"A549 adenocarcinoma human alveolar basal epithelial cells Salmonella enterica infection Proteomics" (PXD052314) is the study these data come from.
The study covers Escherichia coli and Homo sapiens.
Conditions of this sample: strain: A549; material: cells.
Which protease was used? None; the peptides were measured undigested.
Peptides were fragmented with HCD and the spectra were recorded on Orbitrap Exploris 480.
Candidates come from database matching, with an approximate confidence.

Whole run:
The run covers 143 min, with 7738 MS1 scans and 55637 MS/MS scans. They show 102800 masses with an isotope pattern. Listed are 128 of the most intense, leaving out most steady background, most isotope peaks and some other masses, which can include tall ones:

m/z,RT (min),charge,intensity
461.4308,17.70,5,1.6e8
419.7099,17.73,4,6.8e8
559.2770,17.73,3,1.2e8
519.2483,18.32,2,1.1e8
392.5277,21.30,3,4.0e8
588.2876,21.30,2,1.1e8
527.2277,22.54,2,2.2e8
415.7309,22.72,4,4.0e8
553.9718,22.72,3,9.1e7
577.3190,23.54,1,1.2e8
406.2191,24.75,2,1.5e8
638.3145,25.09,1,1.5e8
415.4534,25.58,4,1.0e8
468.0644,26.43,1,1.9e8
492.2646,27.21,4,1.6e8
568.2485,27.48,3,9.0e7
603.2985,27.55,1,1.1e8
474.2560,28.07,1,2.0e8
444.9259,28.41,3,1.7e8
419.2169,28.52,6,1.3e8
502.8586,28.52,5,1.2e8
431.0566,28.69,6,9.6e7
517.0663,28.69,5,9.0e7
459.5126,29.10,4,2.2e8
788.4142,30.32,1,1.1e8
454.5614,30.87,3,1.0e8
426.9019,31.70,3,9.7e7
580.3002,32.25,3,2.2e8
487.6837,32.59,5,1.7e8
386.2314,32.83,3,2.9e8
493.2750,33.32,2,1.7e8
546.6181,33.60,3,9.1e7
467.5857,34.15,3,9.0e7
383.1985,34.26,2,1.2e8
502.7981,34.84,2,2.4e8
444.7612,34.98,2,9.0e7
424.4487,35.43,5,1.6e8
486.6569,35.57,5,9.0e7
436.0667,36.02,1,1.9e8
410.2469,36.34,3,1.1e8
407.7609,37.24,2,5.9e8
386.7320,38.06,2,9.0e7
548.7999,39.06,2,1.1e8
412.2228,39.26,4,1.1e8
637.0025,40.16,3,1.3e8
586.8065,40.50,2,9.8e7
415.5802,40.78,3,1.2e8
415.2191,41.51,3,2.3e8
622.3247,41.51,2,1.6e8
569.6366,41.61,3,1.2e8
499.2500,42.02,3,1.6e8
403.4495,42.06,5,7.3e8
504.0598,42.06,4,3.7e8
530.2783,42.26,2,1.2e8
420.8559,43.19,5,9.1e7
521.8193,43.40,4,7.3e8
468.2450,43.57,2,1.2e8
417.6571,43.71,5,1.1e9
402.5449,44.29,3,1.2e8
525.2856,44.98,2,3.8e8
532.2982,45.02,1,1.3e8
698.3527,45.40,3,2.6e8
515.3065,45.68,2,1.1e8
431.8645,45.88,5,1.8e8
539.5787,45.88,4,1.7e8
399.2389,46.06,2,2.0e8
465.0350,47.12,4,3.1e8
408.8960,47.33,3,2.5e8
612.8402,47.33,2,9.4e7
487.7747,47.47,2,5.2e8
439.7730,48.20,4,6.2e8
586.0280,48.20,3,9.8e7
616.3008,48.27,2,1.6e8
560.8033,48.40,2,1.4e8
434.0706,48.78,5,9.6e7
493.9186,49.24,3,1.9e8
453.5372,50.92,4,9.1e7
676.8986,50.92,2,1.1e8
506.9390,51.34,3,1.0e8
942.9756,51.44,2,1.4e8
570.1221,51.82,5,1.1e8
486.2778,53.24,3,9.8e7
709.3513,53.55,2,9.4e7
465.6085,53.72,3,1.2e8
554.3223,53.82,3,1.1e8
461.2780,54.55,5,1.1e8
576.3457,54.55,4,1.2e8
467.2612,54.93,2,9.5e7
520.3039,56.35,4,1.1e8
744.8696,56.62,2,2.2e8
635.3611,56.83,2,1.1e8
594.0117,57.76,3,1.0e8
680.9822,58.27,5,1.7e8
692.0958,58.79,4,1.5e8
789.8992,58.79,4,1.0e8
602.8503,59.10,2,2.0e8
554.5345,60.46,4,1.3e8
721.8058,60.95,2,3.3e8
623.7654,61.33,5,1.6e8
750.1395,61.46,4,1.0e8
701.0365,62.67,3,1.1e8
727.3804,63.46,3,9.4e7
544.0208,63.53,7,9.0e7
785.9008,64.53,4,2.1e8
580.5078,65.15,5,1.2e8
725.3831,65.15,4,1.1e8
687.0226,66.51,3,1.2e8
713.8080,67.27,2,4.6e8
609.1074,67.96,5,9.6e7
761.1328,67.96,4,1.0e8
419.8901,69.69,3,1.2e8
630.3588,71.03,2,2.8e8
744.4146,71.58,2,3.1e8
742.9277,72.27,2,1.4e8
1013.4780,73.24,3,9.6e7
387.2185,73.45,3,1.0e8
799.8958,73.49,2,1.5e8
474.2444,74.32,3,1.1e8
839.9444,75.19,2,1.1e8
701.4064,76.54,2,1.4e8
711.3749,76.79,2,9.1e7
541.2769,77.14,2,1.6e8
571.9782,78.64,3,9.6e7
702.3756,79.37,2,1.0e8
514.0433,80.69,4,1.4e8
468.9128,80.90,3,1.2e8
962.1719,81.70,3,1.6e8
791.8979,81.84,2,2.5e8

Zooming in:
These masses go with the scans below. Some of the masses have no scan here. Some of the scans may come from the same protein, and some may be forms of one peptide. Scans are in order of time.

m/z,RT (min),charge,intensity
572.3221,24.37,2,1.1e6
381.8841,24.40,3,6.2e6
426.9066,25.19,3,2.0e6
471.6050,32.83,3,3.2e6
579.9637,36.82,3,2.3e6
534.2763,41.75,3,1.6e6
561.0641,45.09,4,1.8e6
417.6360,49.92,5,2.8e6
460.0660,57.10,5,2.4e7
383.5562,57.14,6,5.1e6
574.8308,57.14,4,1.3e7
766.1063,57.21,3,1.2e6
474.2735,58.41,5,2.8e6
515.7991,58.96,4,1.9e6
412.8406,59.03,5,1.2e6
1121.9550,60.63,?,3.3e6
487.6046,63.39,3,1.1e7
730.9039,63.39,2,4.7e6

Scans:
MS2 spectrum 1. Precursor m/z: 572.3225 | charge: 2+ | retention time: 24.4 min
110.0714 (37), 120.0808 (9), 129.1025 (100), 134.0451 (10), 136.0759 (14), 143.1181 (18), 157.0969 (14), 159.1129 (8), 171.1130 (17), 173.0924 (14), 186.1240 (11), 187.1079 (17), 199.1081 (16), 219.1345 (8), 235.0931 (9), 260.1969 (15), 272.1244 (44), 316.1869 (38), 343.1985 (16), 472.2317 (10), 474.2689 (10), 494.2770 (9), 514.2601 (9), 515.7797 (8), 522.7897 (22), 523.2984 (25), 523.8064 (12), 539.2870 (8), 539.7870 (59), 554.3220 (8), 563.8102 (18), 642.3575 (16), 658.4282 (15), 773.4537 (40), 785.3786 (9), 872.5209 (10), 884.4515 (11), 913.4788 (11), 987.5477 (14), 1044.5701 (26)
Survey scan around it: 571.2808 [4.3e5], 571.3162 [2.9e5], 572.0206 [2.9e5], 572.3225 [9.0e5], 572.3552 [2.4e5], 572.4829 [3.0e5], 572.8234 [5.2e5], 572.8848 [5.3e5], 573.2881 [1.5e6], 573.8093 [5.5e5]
Assignments: 129.1025 (a2), 272.1244 (b3), 773.4537 (y7), 1044.5701 (y10), 522.7897 (y10++), 563.8102 (p-NH3++), 658.4282 (y6), 260.1969 (y2), 987.5477 (y9), 157.0969 (b2), 884.4515 (b9), 872.5209 (y8), 494.2770 (y9++)
Putative IDs:
1) VGDVDAKAQKL [secure]
From: ATP-citrate synthase (ACLY, P53396)

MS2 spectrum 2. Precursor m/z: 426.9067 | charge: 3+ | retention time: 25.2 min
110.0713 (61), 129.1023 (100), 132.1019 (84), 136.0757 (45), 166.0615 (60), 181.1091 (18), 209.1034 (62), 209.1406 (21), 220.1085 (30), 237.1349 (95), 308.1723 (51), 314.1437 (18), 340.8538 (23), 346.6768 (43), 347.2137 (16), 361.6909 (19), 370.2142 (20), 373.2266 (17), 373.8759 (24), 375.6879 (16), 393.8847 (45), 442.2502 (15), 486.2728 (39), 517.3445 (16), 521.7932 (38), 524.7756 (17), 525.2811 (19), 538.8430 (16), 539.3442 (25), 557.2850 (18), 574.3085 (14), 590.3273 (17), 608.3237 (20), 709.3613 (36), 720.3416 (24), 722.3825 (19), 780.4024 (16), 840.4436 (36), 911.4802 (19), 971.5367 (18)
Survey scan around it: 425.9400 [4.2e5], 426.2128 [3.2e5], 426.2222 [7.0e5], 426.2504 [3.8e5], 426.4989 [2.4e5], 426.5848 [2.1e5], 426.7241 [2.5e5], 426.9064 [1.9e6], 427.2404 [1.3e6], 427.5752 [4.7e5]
Assignments: 237.1349 (b2), 132.1019 (y1), 110.0713 (immonium H), 308.1723 (b3), 393.8847 (y10+++), 486.2728 (y8++), 521.7932 (y9++), 209.1406 (a2), 971.5367 (y8), 590.3273 (y10++), 373.2266 (y6++), 574.3085 (b10++)
Putative IDs:
1) VHAPEDKKEIL [secure]
From: ATP-citrate synthase (ACLY, P53396)

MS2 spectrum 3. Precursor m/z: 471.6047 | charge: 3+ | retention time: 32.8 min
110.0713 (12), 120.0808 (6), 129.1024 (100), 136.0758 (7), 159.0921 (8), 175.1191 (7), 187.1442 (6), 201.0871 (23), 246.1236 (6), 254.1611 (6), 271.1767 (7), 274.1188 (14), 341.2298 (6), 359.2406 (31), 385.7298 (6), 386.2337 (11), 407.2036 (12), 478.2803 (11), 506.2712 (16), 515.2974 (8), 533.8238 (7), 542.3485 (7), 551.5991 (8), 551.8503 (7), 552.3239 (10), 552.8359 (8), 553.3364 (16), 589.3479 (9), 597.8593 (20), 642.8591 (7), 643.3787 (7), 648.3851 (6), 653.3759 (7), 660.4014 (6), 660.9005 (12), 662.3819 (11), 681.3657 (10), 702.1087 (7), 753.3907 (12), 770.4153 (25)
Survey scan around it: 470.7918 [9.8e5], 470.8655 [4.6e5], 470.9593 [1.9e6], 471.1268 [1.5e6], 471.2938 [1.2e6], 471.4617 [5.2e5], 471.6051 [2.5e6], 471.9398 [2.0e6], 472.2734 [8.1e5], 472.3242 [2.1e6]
Assignments: 770.4153 (y7), 201.0871 (y2-H2O), 597.8593 (b10++), 753.3907 (y7-NH3), 662.3819 (b11++), 681.3657 (int PRLGQE), 552.3239 (int PRLGQ), 589.3479 (b10-NH3++), 159.0921 (immonium W), 515.2974 (b4), 533.8238 (b9++), 642.8591 (y11++), 653.3759 (b11-H2O++)
Putative IDs:
1) KSWLKPRLGQEA [secure]
From: ATP-citrate synthase (ACLY, P53396)

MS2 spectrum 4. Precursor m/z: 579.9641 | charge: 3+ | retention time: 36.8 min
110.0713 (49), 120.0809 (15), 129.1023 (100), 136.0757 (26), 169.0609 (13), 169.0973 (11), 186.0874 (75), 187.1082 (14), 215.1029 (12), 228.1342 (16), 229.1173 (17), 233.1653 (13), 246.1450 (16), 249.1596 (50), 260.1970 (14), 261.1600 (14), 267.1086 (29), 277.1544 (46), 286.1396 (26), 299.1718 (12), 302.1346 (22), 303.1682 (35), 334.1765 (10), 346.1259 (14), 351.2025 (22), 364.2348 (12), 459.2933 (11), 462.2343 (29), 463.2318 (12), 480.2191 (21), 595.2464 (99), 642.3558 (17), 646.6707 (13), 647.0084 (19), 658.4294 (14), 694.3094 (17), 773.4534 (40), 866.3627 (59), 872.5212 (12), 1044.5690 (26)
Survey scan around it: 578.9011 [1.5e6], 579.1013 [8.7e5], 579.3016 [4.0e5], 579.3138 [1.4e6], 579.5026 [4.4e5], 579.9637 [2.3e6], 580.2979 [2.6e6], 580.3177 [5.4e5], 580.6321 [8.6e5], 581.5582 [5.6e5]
Relative to scan 1, the neutral mass is about 594.24 Da heavier. Shared peaks include that scan's y2, y6, y7, y8 and y10. Shifted by that mass: scan 1's b3 to 866.3627 (b9 here).
Assignments: 595.2464 (b6), 866.3627 (b9), 110.0713 (immonium H), 773.4534 (y7), 267.1086 (b2), 286.1396 (int VDA), 1044.5690 (y10), 480.2191 (b5), 694.3094 (b7), 260.1970 (y2), 658.4294 (y6), 872.5212 (y8), 459.2933 (y4)
Putative IDs:
1) HEGGVDVGDVDAKAQKL [secure]
From: ATP-citrate synthase (ACLY, P53396)

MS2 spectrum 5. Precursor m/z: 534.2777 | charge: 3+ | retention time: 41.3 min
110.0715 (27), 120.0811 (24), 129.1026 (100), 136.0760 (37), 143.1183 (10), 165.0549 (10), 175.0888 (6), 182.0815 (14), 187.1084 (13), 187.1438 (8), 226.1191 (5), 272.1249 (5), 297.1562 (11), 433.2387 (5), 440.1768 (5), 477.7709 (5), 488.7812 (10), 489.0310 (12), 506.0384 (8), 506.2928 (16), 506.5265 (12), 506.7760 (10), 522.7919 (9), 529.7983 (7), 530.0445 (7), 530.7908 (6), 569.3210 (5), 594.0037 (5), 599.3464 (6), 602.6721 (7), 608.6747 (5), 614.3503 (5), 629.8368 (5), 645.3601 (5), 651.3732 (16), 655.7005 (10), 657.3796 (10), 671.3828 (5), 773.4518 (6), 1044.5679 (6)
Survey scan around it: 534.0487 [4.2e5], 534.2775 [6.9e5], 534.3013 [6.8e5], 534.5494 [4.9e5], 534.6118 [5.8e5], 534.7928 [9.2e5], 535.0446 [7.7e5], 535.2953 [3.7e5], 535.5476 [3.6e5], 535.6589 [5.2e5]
Compared with scan 1, this peptide measures about 457.18 Da heavier. The peaks in common include that scan's y7, y10 and y10++.
Assignments: 522.7919 (y10++), 773.4518 (y7), 1044.5679 (y10), 440.1768 (b5-H2O), 629.8368 (y12++)
Putative IDs:
1) EGGVDVGDVDAKAQKL [uncertain]
From: ATP-citrate synthase (ACLY, P53396), if the peptide is right

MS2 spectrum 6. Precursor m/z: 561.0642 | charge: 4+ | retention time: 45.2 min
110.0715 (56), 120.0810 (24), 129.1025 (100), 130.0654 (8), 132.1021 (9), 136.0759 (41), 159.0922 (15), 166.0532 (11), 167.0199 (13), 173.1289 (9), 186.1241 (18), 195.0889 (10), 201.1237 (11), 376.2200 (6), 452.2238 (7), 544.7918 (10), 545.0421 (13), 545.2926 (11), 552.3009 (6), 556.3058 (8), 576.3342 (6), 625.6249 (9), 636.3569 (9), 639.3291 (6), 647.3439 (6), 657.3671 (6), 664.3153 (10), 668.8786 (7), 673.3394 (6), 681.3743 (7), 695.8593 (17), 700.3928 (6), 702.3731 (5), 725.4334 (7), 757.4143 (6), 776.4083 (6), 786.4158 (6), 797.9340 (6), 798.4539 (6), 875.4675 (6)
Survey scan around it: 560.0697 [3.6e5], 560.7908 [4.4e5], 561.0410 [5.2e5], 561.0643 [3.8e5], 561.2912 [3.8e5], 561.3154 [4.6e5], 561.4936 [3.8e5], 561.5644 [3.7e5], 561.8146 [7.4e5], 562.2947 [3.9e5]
Assignments: 159.0922 (immonium W), 786.4158 (b7), 657.3671 (y18+++), 576.3342 (y6), 376.2200 (y4), 875.4675 (b16-NH3++), 776.4083 (y8), 673.3394 (b6), 797.9340 (b14++)
Putative IDs:
1) DGVKSWLKPRLGQEATVGKAT [probable]
From: ATP-citrate synthase (ACLY, P53396)

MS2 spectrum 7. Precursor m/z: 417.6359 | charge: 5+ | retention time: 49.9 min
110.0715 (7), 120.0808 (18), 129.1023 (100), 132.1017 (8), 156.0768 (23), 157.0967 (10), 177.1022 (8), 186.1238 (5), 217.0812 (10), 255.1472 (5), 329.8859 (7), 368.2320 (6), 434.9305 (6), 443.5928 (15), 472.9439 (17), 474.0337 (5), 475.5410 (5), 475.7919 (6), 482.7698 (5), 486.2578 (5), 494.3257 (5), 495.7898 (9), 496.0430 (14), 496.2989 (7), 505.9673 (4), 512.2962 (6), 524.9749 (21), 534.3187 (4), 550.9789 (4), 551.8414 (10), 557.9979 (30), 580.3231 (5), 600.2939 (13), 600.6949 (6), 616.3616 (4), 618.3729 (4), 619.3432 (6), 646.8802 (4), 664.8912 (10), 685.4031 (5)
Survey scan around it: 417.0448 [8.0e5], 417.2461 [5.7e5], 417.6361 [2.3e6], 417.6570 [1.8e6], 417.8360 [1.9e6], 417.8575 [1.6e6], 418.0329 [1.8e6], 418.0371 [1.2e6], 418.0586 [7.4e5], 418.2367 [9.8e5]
Assignments: 129.1023 (a2), 156.0768 (y1), 443.5928 (y11+++), 157.0967 (b2), 551.8414 (y9++), 664.8912 (y11++), 329.8859 (y8+++), 110.0715 (immonium H), 368.2320 (y3), 486.2578 (int DEKL), 494.3257 (y8++), 255.1472 (y2), 616.3616 (y10++), 618.3729 (y5)
Putative IDs:
1) GVDEKLNPEDIKKHLLVH [secure]
From: ATP-citrate synthase (ACLY, P53396)

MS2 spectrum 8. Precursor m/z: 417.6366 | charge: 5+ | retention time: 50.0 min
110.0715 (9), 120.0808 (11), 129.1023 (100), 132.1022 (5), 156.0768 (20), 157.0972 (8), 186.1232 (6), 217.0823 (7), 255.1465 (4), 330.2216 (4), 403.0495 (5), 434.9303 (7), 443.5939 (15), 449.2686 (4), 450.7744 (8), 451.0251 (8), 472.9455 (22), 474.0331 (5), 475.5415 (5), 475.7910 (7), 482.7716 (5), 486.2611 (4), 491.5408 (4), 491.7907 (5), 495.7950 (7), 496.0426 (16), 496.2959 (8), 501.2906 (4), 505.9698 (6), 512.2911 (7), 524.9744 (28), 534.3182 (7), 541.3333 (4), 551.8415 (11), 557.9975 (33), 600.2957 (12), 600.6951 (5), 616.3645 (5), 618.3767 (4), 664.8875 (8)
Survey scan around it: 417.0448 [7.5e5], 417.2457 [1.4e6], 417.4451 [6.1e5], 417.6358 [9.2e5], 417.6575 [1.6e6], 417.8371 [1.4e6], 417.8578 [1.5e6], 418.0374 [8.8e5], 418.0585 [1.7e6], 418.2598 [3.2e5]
The same precursor as scan 7 and at about the same time. The peaks in common include that scan's b2, y1, y2, y5, y9++, y10++, y11++ and y11+++.
Assignments: 129.1023 (a2), 156.0768 (y1), 443.5939 (y11+++), 551.8415 (y9++), 110.0715 (immonium H), 157.0972 (b2), 664.8875 (y11++), 616.3645 (y10++), 255.1465 (y2), 618.3767 (y5)
Putative IDs:
1) GVDEKLNPEDIKKHLLVH [probable]
From: ATP-citrate synthase (ACLY, P53396)

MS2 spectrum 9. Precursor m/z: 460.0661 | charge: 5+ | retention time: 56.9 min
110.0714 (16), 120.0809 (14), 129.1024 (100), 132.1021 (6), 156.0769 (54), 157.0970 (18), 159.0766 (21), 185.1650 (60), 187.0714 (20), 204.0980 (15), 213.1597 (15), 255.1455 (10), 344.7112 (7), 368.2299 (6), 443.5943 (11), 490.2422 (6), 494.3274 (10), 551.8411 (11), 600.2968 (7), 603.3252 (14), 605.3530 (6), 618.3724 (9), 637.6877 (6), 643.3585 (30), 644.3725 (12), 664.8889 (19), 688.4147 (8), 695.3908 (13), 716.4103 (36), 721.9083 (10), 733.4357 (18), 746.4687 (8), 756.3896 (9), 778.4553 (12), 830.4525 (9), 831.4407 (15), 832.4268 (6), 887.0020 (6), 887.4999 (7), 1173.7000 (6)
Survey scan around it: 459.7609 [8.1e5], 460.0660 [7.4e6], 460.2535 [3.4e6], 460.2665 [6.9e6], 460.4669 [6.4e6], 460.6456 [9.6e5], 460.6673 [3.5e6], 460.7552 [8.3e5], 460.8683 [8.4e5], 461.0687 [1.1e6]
Relative to scan 8, this peptide measures about 212.15 Da heavier. The peaks in common include that scan's y1, y2, y5, y9++, y11++ and y11+++.
Assignments: 129.1024 (int VG-CO), 185.1650 (a2), 156.0769 (y1), 643.3585 (y16+++), 664.8889 (y11++), 157.0970 (int VG), 110.0714 (immonium H), 213.1597 (b2), 695.3908 (y18+++), 778.4553 (y13++), 551.8411 (y9++), 443.5943 (y11+++), 721.9083 (y12++), 255.1455 (y2), 494.3274 (y8++), 618.3724 (y5), 746.4687 (y6), 368.2299 (y3)
Putative IDs:
1) LVGVDEKLNPEDIKKHLLVH [secure]
From: ATP-citrate synthase (ACLY, P53396)

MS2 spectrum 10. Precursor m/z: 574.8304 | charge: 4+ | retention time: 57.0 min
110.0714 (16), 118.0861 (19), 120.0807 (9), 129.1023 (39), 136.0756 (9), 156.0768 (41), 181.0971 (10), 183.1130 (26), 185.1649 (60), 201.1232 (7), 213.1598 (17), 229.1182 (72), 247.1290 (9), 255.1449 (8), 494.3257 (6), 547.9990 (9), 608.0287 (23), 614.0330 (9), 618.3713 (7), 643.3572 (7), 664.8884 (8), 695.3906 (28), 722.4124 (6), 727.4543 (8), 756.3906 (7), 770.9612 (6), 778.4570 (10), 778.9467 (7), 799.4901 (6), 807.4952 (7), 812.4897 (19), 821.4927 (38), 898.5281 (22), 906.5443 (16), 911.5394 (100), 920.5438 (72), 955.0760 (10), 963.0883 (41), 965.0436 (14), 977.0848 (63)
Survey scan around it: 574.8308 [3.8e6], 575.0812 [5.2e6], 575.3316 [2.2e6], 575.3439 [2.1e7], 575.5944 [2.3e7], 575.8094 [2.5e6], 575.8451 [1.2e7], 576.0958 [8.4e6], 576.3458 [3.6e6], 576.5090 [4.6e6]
Same neutral mass as scan 9, at another charge and at about the same time. Shared peaks include scan 9's y1, y2, y5, y8++, y11++, y13++, y16+++ and y18+++.
Assignments: 185.1649 (a2), 156.0768 (y1), 695.3906 (y18+++), 213.1598 (b2), 110.0714 (immonium H), 965.0436 (b17++), 778.4570 (y13++), 255.1449 (y2), 664.8884 (y11++), 643.3572 (y16+++), 618.3713 (y5), 494.3257 (y8++)
Putative IDs:
1) LVGVDEKLNPEDIKKHLLVH [probable]
From: ATP-citrate synthase (ACLY, P53396)

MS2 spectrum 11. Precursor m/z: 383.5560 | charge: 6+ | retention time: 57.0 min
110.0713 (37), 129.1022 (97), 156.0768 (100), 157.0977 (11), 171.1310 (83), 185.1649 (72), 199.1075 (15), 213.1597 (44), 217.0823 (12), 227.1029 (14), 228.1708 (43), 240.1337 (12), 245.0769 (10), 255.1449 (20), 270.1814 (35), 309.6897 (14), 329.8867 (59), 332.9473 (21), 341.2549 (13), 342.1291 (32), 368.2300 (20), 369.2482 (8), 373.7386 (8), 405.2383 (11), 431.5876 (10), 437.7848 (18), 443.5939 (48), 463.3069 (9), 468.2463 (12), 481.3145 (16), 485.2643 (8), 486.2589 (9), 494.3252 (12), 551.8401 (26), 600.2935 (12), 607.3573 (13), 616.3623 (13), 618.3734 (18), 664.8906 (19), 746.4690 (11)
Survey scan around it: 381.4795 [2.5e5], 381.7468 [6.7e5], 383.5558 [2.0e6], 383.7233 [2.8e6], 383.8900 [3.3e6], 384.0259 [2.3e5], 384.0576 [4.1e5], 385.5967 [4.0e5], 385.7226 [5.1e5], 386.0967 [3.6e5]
Same neutral mass as scan 10, at another charge and at about the same time. The peaks in common include scan 10's b2, y1, y2, y5, y8++ and y11++.
Assignments: 156.0768 (y1), 129.1022 (int VG-CO), 185.1649 (a2), 329.8867 (y8+++), 443.5939 (y11+++), 213.1597 (b2), 110.0713 (immonium H), 270.1814 (b3), 342.1291 (int PED), 551.8401 (y9++), 368.2300 (y3), 255.1449 (y2), 664.8906 (y11++), 437.7848 (y7++), 618.3734 (y5), 481.3145 (y4), 199.1075 (int PE-CO), 309.6897 (y5++), 227.1029 (int PE), 341.2549 (a4), 616.3623 (y10++), 607.3573 (y10-H2O++), 217.0823 (int DE-CO), 494.3252 (y8++), 157.0977 (int VG), 746.4690 (y6), 245.0769 (int DE), 486.2589 (int DEKL), 369.2482 (b4), 373.7386 (y6++)
Putative IDs:
1) LVGVDEKLNPEDIKKHLLVH [secure]
From: ATP-citrate synthase (ACLY, P53396)

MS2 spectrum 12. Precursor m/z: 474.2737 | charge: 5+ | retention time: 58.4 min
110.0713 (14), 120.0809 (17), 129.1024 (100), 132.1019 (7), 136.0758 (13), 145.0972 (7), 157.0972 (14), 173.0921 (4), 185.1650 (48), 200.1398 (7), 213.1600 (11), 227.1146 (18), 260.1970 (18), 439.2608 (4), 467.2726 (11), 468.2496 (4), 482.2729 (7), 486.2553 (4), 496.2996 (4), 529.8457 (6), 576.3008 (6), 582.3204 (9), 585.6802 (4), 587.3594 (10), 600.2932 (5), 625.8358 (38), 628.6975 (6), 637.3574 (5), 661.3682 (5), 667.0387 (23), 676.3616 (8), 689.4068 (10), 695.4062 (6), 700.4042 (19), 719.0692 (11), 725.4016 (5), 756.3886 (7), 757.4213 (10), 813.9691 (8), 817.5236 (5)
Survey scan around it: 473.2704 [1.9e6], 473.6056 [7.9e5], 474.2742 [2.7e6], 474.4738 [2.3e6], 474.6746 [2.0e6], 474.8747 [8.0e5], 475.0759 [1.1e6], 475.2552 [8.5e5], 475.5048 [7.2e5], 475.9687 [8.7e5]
Compared with scan 9, the neutral mass is about 71.04 Da heavier. Recurring here: that scan's b2. Shifted by that mass, divided by the ion's charge: scan 9's y1 to 227.1146 (y2 here), y3 to 439.2608 (y4 here), y5 to 689.4068 (y6 here), y8++ to 529.8457 (y9++ here), y9++ to 587.3594 (y10++ here).
Assignments: 129.1024 (int VG-CO), 185.1650 (a2), 667.0387 (y17+++), 700.4042 (y12++), 227.1146 (y2), 157.0972 (int VG), 110.0713 (immonium H), 467.2726 (y12+++), 719.0692 (y19+++), 213.1600 (b2), 689.4068 (y6), 587.3594 (y10++), 757.4213 (y13++), 813.9691 (y14++), 529.8457 (y9++), 628.6975 (y16+++), 585.6802 (y15+++), 486.2553 (int DEKL), 439.2608 (y4)
Putative IDs:
1) LVGVDEKLNPEDIKKHLLVHA [secure]
From: ATP-citrate synthase (ACLY, P53396)

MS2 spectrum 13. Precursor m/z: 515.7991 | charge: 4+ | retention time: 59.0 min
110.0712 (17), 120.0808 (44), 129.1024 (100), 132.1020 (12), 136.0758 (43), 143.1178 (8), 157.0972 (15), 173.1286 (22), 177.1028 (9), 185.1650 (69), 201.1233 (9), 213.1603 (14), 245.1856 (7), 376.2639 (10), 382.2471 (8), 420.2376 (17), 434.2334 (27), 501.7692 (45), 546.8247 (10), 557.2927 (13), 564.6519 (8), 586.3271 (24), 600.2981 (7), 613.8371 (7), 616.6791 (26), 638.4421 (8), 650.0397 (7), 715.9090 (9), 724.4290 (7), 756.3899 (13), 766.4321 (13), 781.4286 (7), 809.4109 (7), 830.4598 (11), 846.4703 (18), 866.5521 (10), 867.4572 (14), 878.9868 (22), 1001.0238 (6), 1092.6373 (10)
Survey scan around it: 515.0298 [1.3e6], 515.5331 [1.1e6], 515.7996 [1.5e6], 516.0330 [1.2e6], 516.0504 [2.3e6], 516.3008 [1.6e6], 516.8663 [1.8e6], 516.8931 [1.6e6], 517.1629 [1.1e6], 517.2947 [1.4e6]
Against scan 11, this peptide measures about 236.13 Da lighter. Shared peaks include that scan's b2. Moved by the same mass, divided by the ion's charge: scan 11's y3 to 132.1020 (y1 here), y4 to 245.1856 (y2 here), y5 to 382.2471 (y3 here), y8++ to 376.2639 (y6++ here), y11++ to 546.8247 (y9++ here).
Assignments: 185.1650 (a2), 616.6791 (y16+++), 846.4703 (y14++), 110.0712 (immonium H), 213.1603 (b2), 132.1020 (y1), 1092.6373 (y9), 546.8247 (y9++), 866.5521 (y7), 376.2639 (y6++), 638.4421 (y5), 564.6519 (y14+++), 382.2471 (y3), 724.4290 (y12++), 245.1856 (y2)
Putative IDs:
1) LVGVDEKLNPEDIKKHLL [secure]
From: ATP-citrate synthase (ACLY, P53396)

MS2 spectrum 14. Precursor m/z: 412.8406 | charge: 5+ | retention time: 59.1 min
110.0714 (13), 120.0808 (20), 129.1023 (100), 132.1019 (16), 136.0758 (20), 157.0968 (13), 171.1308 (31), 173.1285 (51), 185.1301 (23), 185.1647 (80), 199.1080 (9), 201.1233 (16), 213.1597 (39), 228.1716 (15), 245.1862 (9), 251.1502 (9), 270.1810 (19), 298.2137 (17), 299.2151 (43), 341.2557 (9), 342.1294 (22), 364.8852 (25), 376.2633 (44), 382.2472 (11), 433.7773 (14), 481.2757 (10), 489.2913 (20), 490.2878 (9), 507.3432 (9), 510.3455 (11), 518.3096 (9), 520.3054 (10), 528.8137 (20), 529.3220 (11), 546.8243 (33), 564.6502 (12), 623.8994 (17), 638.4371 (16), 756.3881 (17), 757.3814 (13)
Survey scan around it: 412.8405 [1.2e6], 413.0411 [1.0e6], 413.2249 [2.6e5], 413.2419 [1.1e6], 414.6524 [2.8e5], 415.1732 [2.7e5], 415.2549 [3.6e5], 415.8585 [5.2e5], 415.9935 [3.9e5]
The same neutral mass as scan 13, at another charge and at about the same time. Shared peaks include that scan's b2, y1, y2, y3, y5, y6++, y9++ and y14+++.
Assignments: 129.1023 (int VG-CO), 185.1647 (a2), 376.2633 (y6++), 213.1597 (b2), 546.8243 (y9++), 364.8852 (y9+++), 342.1294 (int PED), 489.2913 (y8-H2O++), 270.1810 (b3), 638.4371 (y5), 132.1019 (y1), 433.7773 (y7++), 157.0968 (int VG), 110.0714 (immonium H), 564.6502 (y14+++), 510.3455 (y4), 382.2472 (y3), 251.1502 (int HL), 245.1862 (y2), 507.3432 (int IKKH)
Putative IDs:
1) LVGVDEKLNPEDIKKHLL [secure]
From: ATP-citrate synthase (ACLY, P53396)

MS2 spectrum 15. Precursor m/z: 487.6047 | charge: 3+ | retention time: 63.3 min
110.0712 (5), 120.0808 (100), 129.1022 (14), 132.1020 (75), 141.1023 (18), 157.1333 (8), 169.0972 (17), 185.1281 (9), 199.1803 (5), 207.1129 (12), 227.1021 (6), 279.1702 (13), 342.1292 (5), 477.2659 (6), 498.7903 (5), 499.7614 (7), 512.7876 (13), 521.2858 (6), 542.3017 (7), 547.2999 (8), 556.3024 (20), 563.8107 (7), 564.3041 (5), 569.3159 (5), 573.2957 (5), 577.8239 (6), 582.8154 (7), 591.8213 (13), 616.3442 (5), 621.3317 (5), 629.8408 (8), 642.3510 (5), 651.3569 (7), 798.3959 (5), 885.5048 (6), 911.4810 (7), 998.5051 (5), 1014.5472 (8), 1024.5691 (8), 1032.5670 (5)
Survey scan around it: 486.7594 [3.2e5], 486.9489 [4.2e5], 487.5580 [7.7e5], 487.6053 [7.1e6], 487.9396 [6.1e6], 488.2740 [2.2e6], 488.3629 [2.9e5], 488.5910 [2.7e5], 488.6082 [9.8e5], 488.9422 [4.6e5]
Assignments: 120.0808 (immonium F), 132.1020 (y1), 141.1023 (a2), 169.0972 (b2), 591.8213 (b11++), 512.7876 (b9++), 279.1702 (y2), 185.1281 (int LA), 1024.5691 (b9), 157.1333 (int LA-CO), 911.4810 (b8), 582.8154 (b11-H2O++), 227.1021 (int PE), 342.1292 (int PED), 798.3959 (b7)
Putative IDs:
1) APEDKKEILASFI [secure]
From: ATP-citrate synthase (ACLY, P53396)

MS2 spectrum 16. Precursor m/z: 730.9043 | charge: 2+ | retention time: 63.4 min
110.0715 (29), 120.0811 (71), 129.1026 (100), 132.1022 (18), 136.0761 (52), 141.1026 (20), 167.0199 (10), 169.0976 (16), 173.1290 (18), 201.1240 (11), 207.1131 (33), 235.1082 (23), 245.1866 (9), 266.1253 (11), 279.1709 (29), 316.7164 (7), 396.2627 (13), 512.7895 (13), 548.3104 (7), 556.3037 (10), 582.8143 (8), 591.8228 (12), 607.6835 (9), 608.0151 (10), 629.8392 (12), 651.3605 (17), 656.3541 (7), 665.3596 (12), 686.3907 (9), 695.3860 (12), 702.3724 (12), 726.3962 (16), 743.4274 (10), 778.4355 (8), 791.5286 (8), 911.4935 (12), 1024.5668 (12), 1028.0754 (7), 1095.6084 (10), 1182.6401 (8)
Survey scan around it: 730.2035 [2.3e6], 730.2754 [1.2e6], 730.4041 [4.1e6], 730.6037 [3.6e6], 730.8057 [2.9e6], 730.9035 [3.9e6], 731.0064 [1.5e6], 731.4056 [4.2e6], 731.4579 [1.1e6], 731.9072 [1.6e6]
The same neutral mass as scan 15, in a different charge state and at about the same time. The peaks in common include that scan's b2, b8, b9, b9++, b11++, y1 and y2.
Assignments: 120.0811 (immonium F), 279.1709 (y2), 141.1026 (a2), 132.1022 (y1), 169.0976 (b2), 512.7895 (b9++), 665.3596 (b12++), 591.8228 (b11++), 695.3860 (y12++), 911.4935 (b8), 1024.5668 (b9), 1095.6084 (b10), 1182.6401 (b11), 582.8143 (b11-H2O++), 656.3541 (b12-H2O++), 548.3104 (b10++)
Putative IDs:
1) APEDKKEILASFI [secure]
From: ATP-citrate synthase (ACLY, P53396)

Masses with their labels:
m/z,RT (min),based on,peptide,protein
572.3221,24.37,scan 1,VGDVDAKAQKL,ACLY
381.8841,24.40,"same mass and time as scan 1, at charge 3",VGDVDAKAQKL,ACLY
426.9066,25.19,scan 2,VHAPEDKKEIL,ACLY
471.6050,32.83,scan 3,KSWLKPRLGQEA,ACLY
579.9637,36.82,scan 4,HEGGVDVGDVDAKAQKL,ACLY
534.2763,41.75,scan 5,EGGVDVGDVDAKAQKL (uncertain),"ACLY, if the peptide is right"
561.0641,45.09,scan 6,DGVKSWLKPRLGQEATVGKAT,ACLY
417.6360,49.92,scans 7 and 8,GVDEKLNPEDIKKHLLVH,ACLY
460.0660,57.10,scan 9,LVGVDEKLNPEDIKKHLLVH,ACLY
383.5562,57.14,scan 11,LVGVDEKLNPEDIKKHLLVH,ACLY
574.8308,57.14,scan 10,LVGVDEKLNPEDIKKHLLVH,ACLY
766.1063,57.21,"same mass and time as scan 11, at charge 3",LVGVDEKLNPEDIKKHLLVH,ACLY
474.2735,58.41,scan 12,LVGVDEKLNPEDIKKHLLVHA,ACLY
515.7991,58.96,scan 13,LVGVDEKLNPEDIKKHLL,ACLY
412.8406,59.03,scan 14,LVGVDEKLNPEDIKKHLL,ACLY
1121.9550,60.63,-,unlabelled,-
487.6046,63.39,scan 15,APEDKKEILASFI,ACLY
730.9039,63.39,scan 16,APEDKKEILASFI,ACLY

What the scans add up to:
- Scans 1, 2, 3, 4, 6, 7, 8, 9, 10, 11, 12, 13, 14, 15 and 16: 10 peptides of ATP-citrate synthase (ACLY, P53396). These scans cover residues 79-99 and 136-185 of its 1101 residues. Scan 5 may belong here too.